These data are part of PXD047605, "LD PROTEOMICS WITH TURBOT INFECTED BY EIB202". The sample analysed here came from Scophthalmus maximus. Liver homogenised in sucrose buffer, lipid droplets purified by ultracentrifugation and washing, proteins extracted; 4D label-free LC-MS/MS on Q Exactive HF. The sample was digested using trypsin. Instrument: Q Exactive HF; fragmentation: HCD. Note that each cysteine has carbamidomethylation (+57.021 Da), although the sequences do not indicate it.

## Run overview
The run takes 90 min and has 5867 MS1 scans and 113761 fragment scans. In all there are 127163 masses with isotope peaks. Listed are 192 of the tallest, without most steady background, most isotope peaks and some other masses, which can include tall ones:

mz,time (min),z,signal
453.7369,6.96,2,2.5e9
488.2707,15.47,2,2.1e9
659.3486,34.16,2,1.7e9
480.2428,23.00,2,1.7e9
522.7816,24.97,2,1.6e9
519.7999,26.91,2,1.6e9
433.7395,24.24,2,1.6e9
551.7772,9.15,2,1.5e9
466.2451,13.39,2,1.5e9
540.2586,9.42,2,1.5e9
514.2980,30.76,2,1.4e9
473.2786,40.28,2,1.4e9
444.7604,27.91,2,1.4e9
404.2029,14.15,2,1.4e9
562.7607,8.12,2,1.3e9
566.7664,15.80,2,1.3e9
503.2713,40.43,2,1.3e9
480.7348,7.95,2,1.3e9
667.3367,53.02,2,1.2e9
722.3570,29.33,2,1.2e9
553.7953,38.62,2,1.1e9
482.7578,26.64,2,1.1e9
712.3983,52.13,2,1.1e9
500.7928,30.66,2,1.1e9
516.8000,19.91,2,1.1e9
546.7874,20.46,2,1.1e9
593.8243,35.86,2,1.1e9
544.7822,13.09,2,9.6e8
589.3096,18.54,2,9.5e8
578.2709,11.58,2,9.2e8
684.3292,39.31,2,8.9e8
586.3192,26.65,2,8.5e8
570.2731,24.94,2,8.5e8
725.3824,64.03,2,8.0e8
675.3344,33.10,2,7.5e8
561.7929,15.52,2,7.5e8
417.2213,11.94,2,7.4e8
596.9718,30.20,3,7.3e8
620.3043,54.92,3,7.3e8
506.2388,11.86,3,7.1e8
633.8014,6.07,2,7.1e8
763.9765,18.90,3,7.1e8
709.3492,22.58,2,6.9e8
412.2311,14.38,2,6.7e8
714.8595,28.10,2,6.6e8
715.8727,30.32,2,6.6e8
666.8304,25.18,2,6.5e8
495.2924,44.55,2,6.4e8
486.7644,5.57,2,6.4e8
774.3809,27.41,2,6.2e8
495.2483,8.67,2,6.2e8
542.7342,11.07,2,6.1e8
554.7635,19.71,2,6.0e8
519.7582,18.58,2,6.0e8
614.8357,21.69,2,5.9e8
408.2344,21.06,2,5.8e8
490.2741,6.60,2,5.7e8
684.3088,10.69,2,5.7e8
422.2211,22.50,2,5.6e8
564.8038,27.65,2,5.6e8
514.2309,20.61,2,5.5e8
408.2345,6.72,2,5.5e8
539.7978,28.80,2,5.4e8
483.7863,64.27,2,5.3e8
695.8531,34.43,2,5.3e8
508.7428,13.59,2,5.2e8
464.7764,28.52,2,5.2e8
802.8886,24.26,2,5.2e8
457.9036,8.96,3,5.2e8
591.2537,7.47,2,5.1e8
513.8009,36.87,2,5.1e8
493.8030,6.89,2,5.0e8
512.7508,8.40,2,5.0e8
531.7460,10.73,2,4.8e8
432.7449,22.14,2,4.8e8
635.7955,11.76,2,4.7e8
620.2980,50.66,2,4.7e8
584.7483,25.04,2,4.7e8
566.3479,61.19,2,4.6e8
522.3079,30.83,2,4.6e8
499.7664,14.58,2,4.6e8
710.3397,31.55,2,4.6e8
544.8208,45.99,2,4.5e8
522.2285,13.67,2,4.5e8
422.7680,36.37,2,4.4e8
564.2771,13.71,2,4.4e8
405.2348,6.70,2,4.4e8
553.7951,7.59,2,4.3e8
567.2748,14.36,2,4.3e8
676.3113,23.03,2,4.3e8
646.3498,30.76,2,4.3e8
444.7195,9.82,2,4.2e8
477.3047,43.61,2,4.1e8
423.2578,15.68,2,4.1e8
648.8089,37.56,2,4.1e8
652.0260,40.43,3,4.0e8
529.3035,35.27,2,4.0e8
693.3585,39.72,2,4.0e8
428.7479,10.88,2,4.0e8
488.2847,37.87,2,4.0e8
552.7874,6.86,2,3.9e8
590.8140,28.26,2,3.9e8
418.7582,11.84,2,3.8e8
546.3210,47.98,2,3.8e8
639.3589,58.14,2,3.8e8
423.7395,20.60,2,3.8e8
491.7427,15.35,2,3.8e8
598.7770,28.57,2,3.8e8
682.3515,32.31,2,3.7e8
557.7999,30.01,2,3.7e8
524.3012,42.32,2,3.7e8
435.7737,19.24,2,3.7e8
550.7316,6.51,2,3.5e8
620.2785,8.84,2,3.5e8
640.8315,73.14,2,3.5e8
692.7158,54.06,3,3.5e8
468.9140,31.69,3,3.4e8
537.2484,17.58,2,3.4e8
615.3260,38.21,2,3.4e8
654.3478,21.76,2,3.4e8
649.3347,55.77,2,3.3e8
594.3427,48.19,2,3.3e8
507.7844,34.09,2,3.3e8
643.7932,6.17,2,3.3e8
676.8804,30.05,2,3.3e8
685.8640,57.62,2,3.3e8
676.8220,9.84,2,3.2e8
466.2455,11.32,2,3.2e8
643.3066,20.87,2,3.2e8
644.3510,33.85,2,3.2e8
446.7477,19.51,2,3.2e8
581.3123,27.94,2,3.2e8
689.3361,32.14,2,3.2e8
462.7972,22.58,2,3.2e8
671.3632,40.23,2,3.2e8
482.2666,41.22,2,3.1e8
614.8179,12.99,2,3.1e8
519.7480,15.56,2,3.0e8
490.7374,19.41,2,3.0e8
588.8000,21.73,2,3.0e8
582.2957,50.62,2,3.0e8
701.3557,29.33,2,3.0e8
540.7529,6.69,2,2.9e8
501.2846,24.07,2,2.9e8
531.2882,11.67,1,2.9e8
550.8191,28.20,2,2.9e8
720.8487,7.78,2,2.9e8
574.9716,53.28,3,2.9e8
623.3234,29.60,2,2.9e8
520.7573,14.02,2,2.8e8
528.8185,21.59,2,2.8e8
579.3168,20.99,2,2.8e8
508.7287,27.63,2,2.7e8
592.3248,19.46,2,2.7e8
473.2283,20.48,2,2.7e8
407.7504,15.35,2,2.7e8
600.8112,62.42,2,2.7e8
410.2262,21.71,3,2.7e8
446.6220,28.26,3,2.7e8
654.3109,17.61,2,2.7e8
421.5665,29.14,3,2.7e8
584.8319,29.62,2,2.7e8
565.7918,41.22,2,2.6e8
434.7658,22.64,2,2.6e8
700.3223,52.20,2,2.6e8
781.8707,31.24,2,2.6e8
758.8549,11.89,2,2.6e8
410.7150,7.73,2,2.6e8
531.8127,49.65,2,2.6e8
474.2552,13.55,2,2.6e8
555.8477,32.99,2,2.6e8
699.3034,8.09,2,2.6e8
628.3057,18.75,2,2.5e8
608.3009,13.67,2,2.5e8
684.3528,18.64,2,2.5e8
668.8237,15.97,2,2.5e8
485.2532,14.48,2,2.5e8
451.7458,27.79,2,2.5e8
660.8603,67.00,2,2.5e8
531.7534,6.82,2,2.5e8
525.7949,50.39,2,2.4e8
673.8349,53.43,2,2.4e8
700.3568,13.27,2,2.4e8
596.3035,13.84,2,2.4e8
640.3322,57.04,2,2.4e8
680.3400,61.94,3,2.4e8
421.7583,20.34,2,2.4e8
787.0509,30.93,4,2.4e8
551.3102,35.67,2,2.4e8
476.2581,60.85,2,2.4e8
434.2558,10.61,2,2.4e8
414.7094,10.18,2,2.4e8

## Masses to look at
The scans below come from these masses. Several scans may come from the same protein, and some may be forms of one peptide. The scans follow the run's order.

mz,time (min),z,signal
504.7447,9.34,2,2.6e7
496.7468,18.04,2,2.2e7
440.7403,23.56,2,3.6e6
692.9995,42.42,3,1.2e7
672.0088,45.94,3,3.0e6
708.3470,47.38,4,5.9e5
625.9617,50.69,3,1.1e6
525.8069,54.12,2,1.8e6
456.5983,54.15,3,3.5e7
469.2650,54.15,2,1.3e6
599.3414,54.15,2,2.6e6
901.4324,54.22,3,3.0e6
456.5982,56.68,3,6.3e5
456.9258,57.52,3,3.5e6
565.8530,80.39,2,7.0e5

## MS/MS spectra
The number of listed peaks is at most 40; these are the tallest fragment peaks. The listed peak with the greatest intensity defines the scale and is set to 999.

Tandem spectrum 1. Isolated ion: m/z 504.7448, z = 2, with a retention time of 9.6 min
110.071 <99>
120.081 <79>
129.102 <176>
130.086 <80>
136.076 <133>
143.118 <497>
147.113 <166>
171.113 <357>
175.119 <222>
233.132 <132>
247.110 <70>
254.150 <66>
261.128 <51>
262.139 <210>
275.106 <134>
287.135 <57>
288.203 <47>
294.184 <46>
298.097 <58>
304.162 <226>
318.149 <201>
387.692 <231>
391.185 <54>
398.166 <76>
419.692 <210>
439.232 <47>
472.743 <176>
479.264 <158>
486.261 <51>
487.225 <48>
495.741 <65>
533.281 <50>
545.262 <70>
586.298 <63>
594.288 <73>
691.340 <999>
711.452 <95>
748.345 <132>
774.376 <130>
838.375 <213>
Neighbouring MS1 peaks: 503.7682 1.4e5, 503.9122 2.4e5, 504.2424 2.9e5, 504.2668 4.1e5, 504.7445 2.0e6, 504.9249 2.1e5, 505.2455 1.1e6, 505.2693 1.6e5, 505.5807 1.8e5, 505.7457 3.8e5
Putative peptide: AVM[Oxidation]PDGQFK, near certain, 99%
Explained peaks: y6 = 691.340 | a2 = 143.118 | b2 = 171.113 | y7-CH4SO(2+) = 387.692 | y7 = 838.375 | y7(2+) = 419.692 | b3 = 318.149 | prec-CH4SO(2+) = 472.743 | y1-H2O = 129.102 | y1 = 147.113 | y4 = 479.264 | y7-CH4SO = 774.376 | y1-NH3 = 130.086 | Imm-F = 120.081 | internal PDGQ = 398.166 | y5 = 594.288 | internal VM[Oxidation] = 247.110 | b3-CH4SO = 254.150 | prec-H2O(2+) = 495.741 | y2 = 294.184

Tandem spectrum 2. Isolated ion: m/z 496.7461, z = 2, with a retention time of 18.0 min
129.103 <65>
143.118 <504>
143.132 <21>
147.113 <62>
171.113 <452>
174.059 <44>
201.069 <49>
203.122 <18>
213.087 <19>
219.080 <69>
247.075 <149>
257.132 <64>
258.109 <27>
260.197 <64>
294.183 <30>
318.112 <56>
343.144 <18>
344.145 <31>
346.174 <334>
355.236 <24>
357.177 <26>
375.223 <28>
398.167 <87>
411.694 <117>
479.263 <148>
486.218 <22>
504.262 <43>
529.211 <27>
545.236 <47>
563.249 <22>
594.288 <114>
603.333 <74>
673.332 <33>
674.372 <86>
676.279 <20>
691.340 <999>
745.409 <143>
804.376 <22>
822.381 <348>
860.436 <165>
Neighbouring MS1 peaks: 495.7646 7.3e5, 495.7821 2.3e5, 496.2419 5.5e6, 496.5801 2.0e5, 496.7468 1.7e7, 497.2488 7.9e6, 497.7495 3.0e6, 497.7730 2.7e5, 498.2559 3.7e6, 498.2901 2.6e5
Relative to scan 1, this peptide measures about 16.00 Da lighter. Recurring here: that scan's b2, y1, y2, y4, y5 and y6. Shifted by that mass, divided by the ion's charge: scan 1's y7 to 822.381, y7(2+) to 411.694.
Putative peptide: AVMPDGQFK, near certain, 99%
Explained peaks: y6 = 691.340 | a2 = 143.118 | b2 = 171.113 | y7 = 822.381 | y6(2+) = 346.174 | y4 = 479.263 | y7(2+) = 411.694 | y5 = 594.288 | internal PDGQ = 398.167 | y1-H2O = 129.103 | y1 = 147.113 | internal PDGQF = 545.236 | y6-H2O = 673.332 | y2 = 294.183 | y7-H2O = 804.376 | internal PD = 213.087
Looks chimeric with: MDAAVEDLK, 2+, precursor 496.24. Ions: b2 = 247.075 | y2 = 260.197 | b3 = 318.112 | y3 = 375.223 | y4 = 504.262 | y5 = 603.333 | y6 = 674.372 | y7 = 745.409 | y8 = 860.436

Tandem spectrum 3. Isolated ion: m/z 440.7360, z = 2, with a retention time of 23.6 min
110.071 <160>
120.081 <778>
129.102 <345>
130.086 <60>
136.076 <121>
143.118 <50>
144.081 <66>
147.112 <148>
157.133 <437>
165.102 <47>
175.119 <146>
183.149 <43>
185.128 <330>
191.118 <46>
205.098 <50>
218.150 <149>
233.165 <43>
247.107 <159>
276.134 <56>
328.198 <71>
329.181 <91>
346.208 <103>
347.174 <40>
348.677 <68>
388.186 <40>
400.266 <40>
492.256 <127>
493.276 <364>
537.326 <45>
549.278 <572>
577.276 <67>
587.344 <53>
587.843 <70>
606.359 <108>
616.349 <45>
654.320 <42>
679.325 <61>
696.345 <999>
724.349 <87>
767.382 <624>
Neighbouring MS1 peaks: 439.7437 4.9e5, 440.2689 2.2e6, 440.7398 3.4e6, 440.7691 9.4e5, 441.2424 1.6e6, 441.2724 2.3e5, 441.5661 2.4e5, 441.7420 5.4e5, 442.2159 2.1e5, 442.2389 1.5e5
Putative peptide: IAFGGPYR, near certain, 99%
Explained peaks: y6 = 696.345 | Imm-F = 120.081 | y7 = 767.382 | y5 = 549.278 | a2 = 157.133 | b2 = 185.128 | y1 = 175.119 | y4 = 492.256 | Imm-Y = 136.076 | y6(2+) = 348.677 | y6-NH3 = 679.325 | internal AFG = 276.134 | internal FG = 205.098

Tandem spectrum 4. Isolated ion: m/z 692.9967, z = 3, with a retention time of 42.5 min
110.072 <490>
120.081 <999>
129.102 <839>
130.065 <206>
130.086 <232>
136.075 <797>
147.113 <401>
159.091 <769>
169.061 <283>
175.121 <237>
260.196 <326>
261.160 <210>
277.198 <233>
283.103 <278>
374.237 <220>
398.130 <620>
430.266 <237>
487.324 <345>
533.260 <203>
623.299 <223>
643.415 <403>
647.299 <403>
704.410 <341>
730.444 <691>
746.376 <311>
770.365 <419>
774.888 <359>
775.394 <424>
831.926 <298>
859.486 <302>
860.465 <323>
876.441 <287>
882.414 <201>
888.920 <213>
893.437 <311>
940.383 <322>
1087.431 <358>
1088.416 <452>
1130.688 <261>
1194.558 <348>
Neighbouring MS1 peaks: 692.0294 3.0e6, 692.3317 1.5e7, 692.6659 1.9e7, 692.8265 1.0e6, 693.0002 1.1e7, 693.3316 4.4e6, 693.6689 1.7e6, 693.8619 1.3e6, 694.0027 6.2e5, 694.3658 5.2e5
Putative peptide: no reliable match

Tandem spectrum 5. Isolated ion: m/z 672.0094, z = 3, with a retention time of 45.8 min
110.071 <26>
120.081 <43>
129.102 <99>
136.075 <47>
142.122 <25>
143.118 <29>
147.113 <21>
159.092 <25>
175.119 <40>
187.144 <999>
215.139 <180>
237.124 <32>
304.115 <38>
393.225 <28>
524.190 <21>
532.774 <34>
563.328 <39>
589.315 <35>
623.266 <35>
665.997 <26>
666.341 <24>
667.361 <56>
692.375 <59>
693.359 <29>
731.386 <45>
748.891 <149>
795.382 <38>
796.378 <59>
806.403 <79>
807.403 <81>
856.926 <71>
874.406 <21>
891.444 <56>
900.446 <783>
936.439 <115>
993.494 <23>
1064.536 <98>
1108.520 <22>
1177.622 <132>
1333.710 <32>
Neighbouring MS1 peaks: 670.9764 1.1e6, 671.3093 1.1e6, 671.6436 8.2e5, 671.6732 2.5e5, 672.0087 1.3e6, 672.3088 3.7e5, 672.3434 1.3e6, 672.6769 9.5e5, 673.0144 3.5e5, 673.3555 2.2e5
Putative peptide: TISTDYGVLKEDEGIAFR, near certain, 99%
Explained peaks: a2 = 187.144 | y16(2+) = 900.446 | b2 = 215.139 | y13(2+) = 748.891 | y10 = 1177.622 | y8 = 936.439 | y9 = 1064.536 | y7 = 807.403 | y14(2+) = 806.403 | y15(2+) = 856.926 | y6 = 692.375 | y16-H2O(2+) = 891.444 | y12(2+) = 667.361 | Imm-Y = 136.075 | Imm-F = 120.081 | y1 = 175.119 | y5 = 563.328 | internal STD = 304.115 | y10(2+) = 589.315 | y9(2+) = 532.774 | y12 = 1333.710 | y3 = 393.225 | prec-NH3(3+) = 666.341

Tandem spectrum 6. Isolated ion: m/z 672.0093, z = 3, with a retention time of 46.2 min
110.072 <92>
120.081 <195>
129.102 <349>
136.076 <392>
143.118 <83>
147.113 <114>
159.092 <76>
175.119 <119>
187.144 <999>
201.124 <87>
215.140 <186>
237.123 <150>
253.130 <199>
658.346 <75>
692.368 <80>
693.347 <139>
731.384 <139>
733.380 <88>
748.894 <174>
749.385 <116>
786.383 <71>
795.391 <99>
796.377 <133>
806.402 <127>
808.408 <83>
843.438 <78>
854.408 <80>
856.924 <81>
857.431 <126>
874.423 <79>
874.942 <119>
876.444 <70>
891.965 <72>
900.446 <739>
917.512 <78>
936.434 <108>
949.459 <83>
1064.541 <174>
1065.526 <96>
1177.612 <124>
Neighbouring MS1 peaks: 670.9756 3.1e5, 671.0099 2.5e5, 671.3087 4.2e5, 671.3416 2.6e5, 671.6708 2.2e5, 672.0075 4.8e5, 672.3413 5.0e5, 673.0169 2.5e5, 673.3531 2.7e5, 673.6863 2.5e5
The same precursor as scan 5 and at about the same time. Shared peaks include scan 5's y6, y8, y9, y10, y13(2+), y14(2+), y15(2+) and y16(2+).
Putative peptide: TISTDYGVLKEDEGIAFR, near certain, 99%
Explained peaks: a2 = 187.144 | y16(2+) = 900.446 | Imm-Y = 136.076 | Imm-F = 120.081 | b2 = 215.140 | y9 = 1064.541 | y13(2+) = 748.894 | y14(2+) = 806.402 | y15(2+) iso1 = 857.431 | y10 = 1177.612 | y1 = 175.119 | y8 = 936.434 | internal IS = 201.124 | y15(2+) = 856.924 | y6 = 692.368 | y12-H2O(2+) = 658.346

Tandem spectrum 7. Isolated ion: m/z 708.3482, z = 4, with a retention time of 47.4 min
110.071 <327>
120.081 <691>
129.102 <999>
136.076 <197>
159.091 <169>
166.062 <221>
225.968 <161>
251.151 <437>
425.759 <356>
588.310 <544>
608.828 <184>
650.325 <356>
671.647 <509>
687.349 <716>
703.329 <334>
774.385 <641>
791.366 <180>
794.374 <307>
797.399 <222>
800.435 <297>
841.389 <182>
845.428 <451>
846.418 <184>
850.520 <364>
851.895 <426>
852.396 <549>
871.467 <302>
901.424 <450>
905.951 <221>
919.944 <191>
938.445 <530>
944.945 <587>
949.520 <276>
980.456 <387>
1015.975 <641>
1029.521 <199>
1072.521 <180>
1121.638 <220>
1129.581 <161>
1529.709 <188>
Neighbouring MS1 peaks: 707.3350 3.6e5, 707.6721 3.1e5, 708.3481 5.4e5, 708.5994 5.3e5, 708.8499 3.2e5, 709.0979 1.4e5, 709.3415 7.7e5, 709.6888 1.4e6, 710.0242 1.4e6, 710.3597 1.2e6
Putative peptide: KIGCEVIAASVDSHFSHFAWTNTPR, very likely, 90%
Explained peaks: b6 = 687.349 | Imm-F = 120.081 | y18(2+) = 1015.975 | y6 = 774.385 | y16(2+) = 944.945 | y14(2+) iso1 = 852.396 | y5 = 588.310 | y7 = 845.428 | y15(2+) = 901.424 | y14(2+) = 851.895 | y17(2+) = 980.456 | Imm-H = 110.071 | y13(2+) = 794.374 | b8 = 871.467 | b7 = 800.435 | b10 = 1029.521 | b17(2+) = 919.944 | y19(2+) = 1072.521 | Imm-W = 159.091

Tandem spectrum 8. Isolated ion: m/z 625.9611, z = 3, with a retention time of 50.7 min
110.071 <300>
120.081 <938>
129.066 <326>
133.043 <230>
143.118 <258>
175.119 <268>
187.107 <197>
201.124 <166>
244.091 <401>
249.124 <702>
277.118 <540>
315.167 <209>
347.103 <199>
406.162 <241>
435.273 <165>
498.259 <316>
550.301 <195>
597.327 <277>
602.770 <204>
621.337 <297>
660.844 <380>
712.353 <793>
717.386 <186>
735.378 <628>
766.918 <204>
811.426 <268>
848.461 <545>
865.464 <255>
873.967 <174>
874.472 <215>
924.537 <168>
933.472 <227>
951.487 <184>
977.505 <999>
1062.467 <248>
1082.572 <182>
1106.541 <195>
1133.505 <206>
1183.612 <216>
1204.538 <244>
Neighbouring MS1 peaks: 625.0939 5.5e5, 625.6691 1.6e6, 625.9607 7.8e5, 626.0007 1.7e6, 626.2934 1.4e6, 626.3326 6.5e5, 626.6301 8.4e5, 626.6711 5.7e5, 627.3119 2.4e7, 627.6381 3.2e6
Putative peptide: IGCEVIAASVDSHFSHF, toss-up, 60%; none of these, toss-up, 40%
Explained peaks: Imm-F = 120.081 | Imm-H = 110.071 | a2 = 143.118 | y9 = 1062.467 | y11 = 1204.538 | Imm-C(cam) = 133.043 | y10 = 1133.505 | y11(2+) = 602.770

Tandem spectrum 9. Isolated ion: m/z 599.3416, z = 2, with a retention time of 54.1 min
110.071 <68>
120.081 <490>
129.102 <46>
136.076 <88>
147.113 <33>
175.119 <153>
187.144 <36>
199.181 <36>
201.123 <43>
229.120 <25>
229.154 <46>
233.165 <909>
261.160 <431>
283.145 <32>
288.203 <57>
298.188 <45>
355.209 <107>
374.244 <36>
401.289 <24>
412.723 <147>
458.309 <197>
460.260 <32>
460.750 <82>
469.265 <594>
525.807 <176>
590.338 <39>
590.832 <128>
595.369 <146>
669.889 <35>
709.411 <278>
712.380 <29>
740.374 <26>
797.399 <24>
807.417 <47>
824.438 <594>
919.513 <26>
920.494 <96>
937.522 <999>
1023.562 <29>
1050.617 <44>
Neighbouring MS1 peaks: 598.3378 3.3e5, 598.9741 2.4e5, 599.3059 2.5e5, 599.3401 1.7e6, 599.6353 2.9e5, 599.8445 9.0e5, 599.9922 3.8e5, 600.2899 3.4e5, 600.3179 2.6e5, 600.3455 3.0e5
Putative peptide: FIIDNHGILR, near certain, 99%
Explained peaks: y8 = 937.522 | a2 = 233.165 | y7 = 824.438 | y8(2+) = 469.265 | Imm-F = 120.081 | b2 = 261.160 | y6 = 709.411 | y4 = 458.309 | y9(2+) = 525.807 | y1 = 175.119 | y7(2+) = 412.723 | y5 = 595.369 | prec-NH3(2+) = 590.832 | y6(2+) = 355.209 | y8-NH3 = 920.494 | y8-NH3(2+) = 460.750 | Imm-H = 110.071 | y2 = 288.203 | y7-NH3 = 807.417 | y5(2+) = 298.188 | internal ID-CO = 201.123 | prec-H2O(2+) = 590.338 | b3 = 374.244 | y8-H2O(2+) = 460.260 | b9 = 1023.562 | a6 = 712.380 | b6 = 740.374 | y8-H2O = 919.513 | internal ID = 229.120 | b7 = 797.399 | y3 = 401.289

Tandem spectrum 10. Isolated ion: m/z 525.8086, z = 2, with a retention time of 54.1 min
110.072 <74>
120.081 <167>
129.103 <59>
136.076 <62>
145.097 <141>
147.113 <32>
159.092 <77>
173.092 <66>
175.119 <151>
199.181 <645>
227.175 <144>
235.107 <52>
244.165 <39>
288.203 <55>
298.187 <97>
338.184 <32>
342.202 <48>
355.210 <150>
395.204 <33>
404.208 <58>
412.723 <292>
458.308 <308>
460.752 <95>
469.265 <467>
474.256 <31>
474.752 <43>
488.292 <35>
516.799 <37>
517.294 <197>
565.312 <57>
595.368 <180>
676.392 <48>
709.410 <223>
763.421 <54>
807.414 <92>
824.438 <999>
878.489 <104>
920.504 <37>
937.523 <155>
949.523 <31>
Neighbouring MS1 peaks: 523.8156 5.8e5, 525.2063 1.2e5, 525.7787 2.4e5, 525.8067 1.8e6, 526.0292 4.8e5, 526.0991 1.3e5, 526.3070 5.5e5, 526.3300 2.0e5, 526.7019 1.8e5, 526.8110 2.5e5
Relative to scan 9, the neutral mass is about 147.07 Da lighter. Recurring here: scan 9's y5, y5(2+), y6, y6(2+), y7, y7(2+), y8 and y8(2+). Moved by the same mass: that scan's b3 to 227.175 (b2 here).
Putative peptide: IIDNHGILR, near certain, 99%
Explained peaks: y7 = 824.438 | a2 = 199.181 | y8(2+) = 469.265 | y4 = 458.308 | y7(2+) = 412.723 | y6 = 709.410 | prec-NH3(2+) = 517.294 | y5 = 595.368 | y8 = 937.523 | y1 = 175.119 | y6(2+) = 355.210 | b2 = 227.175 | y5(2+) = 298.187 | y8-NH3(2+) = 460.752 | y7-NH3 = 807.414 | Imm-H = 110.072 | y7-NH3(2+) = 404.208 | y2 = 288.203 | b3 = 342.202 | y8-NH3 = 920.504 | prec-H2O(2+) = 516.799

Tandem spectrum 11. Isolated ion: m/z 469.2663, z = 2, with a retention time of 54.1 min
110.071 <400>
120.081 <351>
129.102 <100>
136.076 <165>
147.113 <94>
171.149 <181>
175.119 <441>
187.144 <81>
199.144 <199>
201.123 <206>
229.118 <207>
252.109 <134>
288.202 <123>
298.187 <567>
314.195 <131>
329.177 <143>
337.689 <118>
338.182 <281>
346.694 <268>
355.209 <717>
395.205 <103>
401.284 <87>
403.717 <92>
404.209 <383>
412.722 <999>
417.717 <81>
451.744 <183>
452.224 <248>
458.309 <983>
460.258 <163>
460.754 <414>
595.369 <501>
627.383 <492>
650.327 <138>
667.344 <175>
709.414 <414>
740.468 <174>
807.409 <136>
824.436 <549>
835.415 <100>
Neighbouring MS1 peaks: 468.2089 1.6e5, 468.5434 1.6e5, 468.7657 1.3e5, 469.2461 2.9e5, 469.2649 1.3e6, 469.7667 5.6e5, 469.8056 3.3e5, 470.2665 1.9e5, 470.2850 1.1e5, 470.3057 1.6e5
Compared with scan 10, the neutral mass is about 113.08 Da lighter. Shared peaks include scan 10's y2, y4, y5, y5(2+), y6, y6(2+), y7 and y7(2+). Shifted by that mass: that scan's b3 to 229.118 (b2 here).
Putative peptide: IDNHGILR, near certain, 99%
Explained peaks: y7(2+) = 412.722 | y4 = 458.309 | y6(2+) = 355.209 | y5(2+) = 298.187 | y7 = 824.436 | y5 = 595.369 | y1 = 175.119 | y6 = 709.414 | prec-NH3(2+) = 460.754 | Imm-H = 110.071 | y7-NH3(2+) = 404.209 | y6-NH3(2+) = 346.694 | b2 = 229.118 | a2 = 201.123 | prec-H2O(2+) = 460.258 | b6 = 650.327 | y7-NH3 = 807.409 | internal NH = 252.109 | y2 = 288.202 | y7-H2O(2+) = 403.717 | y3 = 401.284

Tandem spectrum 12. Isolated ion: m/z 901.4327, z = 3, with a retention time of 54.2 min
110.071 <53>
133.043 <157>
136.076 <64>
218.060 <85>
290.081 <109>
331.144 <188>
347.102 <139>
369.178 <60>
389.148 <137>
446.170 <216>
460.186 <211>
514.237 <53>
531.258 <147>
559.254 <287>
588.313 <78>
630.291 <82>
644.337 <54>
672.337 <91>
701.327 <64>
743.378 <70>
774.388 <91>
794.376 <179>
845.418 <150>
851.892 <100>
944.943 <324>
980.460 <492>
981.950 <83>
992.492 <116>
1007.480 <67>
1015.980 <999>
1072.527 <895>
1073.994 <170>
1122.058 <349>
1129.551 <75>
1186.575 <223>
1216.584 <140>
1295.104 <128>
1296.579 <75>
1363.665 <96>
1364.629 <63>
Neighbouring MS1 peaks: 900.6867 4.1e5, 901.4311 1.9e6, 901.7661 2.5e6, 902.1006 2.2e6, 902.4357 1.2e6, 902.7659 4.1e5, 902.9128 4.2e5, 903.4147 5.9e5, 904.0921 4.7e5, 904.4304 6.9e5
Compared with scan 7, this peptide measures about 128.09 Da lighter. Recurring here: scan 7's y6, y7, y13(2+), y14(2+), y16(2+), y17(2+), y18(2+) and y19(2+). Shifted by that mass: scan 7's b6 to 559.254 (b5 here), b7 to 672.337 (b6 here), b8 to 743.378 (b7 here).
Putative peptide: IGCEVIAASVDSHFSHFAWTNTPR, near certain, 99%
Explained peaks: y18(2+) = 1015.980 | y19(2+) = 1072.527 | y17(2+) = 980.460 | y20(2+) = 1122.058 | y16(2+) = 944.943 | b5 = 559.254 | y21(2+) = 1186.575 | internal GCEV = 446.170 | b4 = 460.186 | b3 = 331.144 | y13(2+) = 794.376 | Imm-C(cam) = 133.043 | y7 = 845.418 | a5 = 531.258 | y10 = 1216.584 | internal GCE = 347.102 | internal CEV = 389.148 | y23(2+) = 1295.104 | y8 = 992.492 | internal CE = 290.081 | y14(2+) = 851.892 | y11 = 1363.665 | b6 = 672.337 | y6 = 774.388 | internal GC = 218.060 | y5 = 588.313 | y9 = 1129.551 | b7 = 743.378 | Imm-H = 110.071

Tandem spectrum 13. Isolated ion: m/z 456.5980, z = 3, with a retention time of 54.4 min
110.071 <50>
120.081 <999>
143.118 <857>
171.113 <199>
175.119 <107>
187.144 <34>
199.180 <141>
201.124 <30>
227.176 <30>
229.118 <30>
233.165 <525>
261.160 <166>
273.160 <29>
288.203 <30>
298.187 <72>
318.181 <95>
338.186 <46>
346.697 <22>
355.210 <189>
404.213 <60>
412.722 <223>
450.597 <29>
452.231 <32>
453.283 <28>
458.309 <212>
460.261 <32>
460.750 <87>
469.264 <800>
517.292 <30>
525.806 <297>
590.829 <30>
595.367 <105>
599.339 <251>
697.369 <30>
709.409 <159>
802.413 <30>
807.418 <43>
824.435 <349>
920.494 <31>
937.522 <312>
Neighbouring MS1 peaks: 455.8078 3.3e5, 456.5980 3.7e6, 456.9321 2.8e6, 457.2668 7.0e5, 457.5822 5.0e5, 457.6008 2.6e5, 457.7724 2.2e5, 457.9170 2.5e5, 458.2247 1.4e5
Compared with scan 9, this peptide measures about 170.10 Da heavier. The two peak together, so the shorter may have broken off the longer in the ion source. Recurring here: that scan's y5(2+), y6, y6(2+), y7, y7(2+), y8, y8(2+) and y9(2+).
Putative peptide: GLFIIDNHGILR, near certain, 99%
Explained peaks: Imm-F = 120.081 | a2 = 143.118 | y8(2+) = 469.264 | internal LF-CO = 233.165 | y7 = 824.435 | y8 = 937.522 | y9(2+) = 525.806 | y10(2+) = 599.339 | y7(2+) = 412.722 | y4 = 458.309 | b2 = 171.113 | y6(2+) = 355.210 | internal LF = 261.160 | y6 = 709.409 | internal II-CO = 199.180 | y1 = 175.119 | y5 = 595.367 | b3 = 318.181 | y8-NH3(2+) = 460.750 | y5(2+) = 298.187 | y7-NH3(2+) = 404.213 | Imm-H = 110.071 | y8-H2O(2+) = 460.261 | y8-NH3 = 920.494 | internal ID = 229.118 | y2 = 288.203 | y9-NH3(2+) = 517.292 | internal II = 227.176 | y10-NH3(2+) = 590.829 | internal ID-CO = 201.124 | prec-H2O(3+) = 450.597 | y6-NH3(2+) = 346.697

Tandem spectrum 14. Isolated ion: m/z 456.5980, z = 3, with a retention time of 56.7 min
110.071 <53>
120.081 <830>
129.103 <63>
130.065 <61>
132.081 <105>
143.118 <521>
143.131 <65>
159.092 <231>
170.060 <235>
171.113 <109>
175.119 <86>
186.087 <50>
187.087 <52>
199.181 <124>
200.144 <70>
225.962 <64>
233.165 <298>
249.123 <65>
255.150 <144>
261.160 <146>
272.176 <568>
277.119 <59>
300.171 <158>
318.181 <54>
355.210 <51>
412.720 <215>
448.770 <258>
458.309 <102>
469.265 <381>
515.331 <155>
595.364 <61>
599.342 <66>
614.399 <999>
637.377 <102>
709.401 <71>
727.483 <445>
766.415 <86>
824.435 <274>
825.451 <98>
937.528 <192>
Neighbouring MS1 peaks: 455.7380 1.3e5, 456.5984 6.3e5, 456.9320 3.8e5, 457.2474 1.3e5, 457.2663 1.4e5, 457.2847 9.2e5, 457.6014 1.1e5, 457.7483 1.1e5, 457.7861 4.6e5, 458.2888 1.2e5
Same precursor as scan 13, but 2 min later. The peaks in common include that scan's y5, y6, y6(2+), y7, y7(2+), y8, y8(2+) and y10(2+).
Putative peptide: GLFIIDNHGILR, near certain, 99%
Explained peaks: Imm-F = 120.081 | a2 = 143.118 | y8(2+) = 469.265 | internal LF-CO = 233.165 | y7 = 824.435 | y7(2+) = 412.720 | y8 = 937.528 | b3-H2O = 300.171 | internal LF = 261.160 | b2 = 171.113 | y4 = 458.309 | y1 = 175.119 | y6 = 709.401 | y10(2+) = 599.342 | y5 = 595.364 | b3 = 318.181 | Imm-H = 110.071 | y6(2+) = 355.210

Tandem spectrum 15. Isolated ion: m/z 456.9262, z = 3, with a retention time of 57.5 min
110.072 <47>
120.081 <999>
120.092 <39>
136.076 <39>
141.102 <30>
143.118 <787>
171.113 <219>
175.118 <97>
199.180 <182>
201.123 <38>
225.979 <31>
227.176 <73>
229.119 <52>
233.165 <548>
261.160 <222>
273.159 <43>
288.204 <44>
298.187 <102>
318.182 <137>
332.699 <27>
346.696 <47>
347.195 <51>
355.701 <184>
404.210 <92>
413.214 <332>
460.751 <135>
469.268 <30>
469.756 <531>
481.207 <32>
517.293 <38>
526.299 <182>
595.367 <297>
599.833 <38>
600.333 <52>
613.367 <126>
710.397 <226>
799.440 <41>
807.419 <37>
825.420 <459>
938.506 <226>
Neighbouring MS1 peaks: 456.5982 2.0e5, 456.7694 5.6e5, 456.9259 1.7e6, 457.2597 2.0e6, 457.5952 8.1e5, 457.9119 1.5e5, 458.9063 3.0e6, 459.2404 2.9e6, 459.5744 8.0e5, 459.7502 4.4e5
Compared with scan 13, the neutral mass is about 0.98 Da heavier. Recurring here: that scan's b2, b3, y1, y2, y5 and y5(2+). Moved by the same mass, divided by the ion's charge: that scan's y6 to 710.397, y6(2+) to 355.701, y7 to 825.420, y7(2+) to 413.214, y8 to 938.506.
Putative peptide: GLFIIDN[Deamidated]HGILR, near certain, 99%
Explained peaks: Imm-F = 120.081 | a2 = 143.118 | internal LF-CO = 233.165 | y8(2+) = 469.756 | y7 = 825.420 | y7(2+) = 413.214 | y5 = 595.367 | y6 = 710.397 | y8 = 938.506 | internal LF = 261.160 | b2 = 171.113 | y6(2+) = 355.701 | y9(2+) = 526.299 | internal II-CO = 199.180 | b3 = 318.182 | y8-H2O(2+) = 460.751 | y5(2+) = 298.187 | y1 = 175.118 | y7-H2O(2+) = 404.210 | internal II = 227.176 | internal ID = 229.119 | y10(2+) iso1 = 600.333 | Imm-H = 110.072 | y2 = 288.204 | internal ID-CO = 201.123 | y9-H2O(2+) = 517.293 | y10(2+) = 599.833 | internal IDN[Deamidated]H = 481.207

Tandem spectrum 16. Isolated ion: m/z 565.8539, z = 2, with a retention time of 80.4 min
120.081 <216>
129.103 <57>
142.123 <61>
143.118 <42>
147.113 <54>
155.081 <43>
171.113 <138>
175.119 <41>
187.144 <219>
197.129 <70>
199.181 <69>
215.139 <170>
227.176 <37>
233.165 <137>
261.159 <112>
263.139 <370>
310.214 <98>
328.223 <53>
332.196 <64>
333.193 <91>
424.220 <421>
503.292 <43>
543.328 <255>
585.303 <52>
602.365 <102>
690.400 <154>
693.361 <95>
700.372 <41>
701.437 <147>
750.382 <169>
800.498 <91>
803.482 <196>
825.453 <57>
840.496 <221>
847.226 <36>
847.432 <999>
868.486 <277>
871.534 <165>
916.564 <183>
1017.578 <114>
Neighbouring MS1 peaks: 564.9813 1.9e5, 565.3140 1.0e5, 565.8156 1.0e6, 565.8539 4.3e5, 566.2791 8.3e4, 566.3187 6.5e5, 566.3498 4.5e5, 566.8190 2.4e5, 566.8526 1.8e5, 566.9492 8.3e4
Putative peptide: LTILFPLWK, near certain, 98%
Explained peaks: y4 = 543.328 | a2 = 187.144 | Imm-F = 120.081 | y6 = 803.482 | y7 = 916.564 | b2 = 215.139 | y5 = 690.400 | b3-H2O = 310.214 | y2 = 333.193 | b2-H2O = 197.129 | y1-H2O = 129.103 | y1 = 147.113 | b3 = 328.223

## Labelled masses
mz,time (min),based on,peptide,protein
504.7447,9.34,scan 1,AVM[Oxidation]PDGQFK,PRDX1
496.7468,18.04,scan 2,AVMPDGQFK,PRDX1
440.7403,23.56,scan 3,IAFGGPYR,Structural maintenance of chromosomes protein (A0A2U9C1W6)
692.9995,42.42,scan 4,unassigned,-
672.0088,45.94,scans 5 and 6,TISTDYGVLKEDEGIAFR,PRDX1
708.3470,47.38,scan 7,KIGCEVIAASVDSHFSHFAWTNTPR,PRDX1
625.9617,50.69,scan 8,IGCEVIAASVDSHFSHF (uncertain),"PRDX1, if the peptide is right"
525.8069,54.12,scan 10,IIDNHGILR,PRDX1
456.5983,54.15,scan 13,GLFIIDNHGILR,PRDX1
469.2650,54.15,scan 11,IDNHGILR,PRDX1
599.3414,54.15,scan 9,FIIDNHGILR,PRDX1
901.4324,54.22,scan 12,IGCEVIAASVDSHFSHFAWTNTPR,PRDX1
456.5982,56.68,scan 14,GLFIIDNHGILR,PRDX1
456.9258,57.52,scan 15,GLFIIDN[Deamidated]HGILR,PRDX1
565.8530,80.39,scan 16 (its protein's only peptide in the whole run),LTILFPLWK,PIK3C2A (rests on one peptide)

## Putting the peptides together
- Scans 1, 2, 5, 6, 7, 9, 10, 11, 12, 13, 14 and 15: 8 peptides of Peroxiredoxin-1 (PRDX1, A0A2U9BLA5). These scans cover residues 54-62, 103-127 and 146-175 of its 233 residues. Scan 8 may belong here too.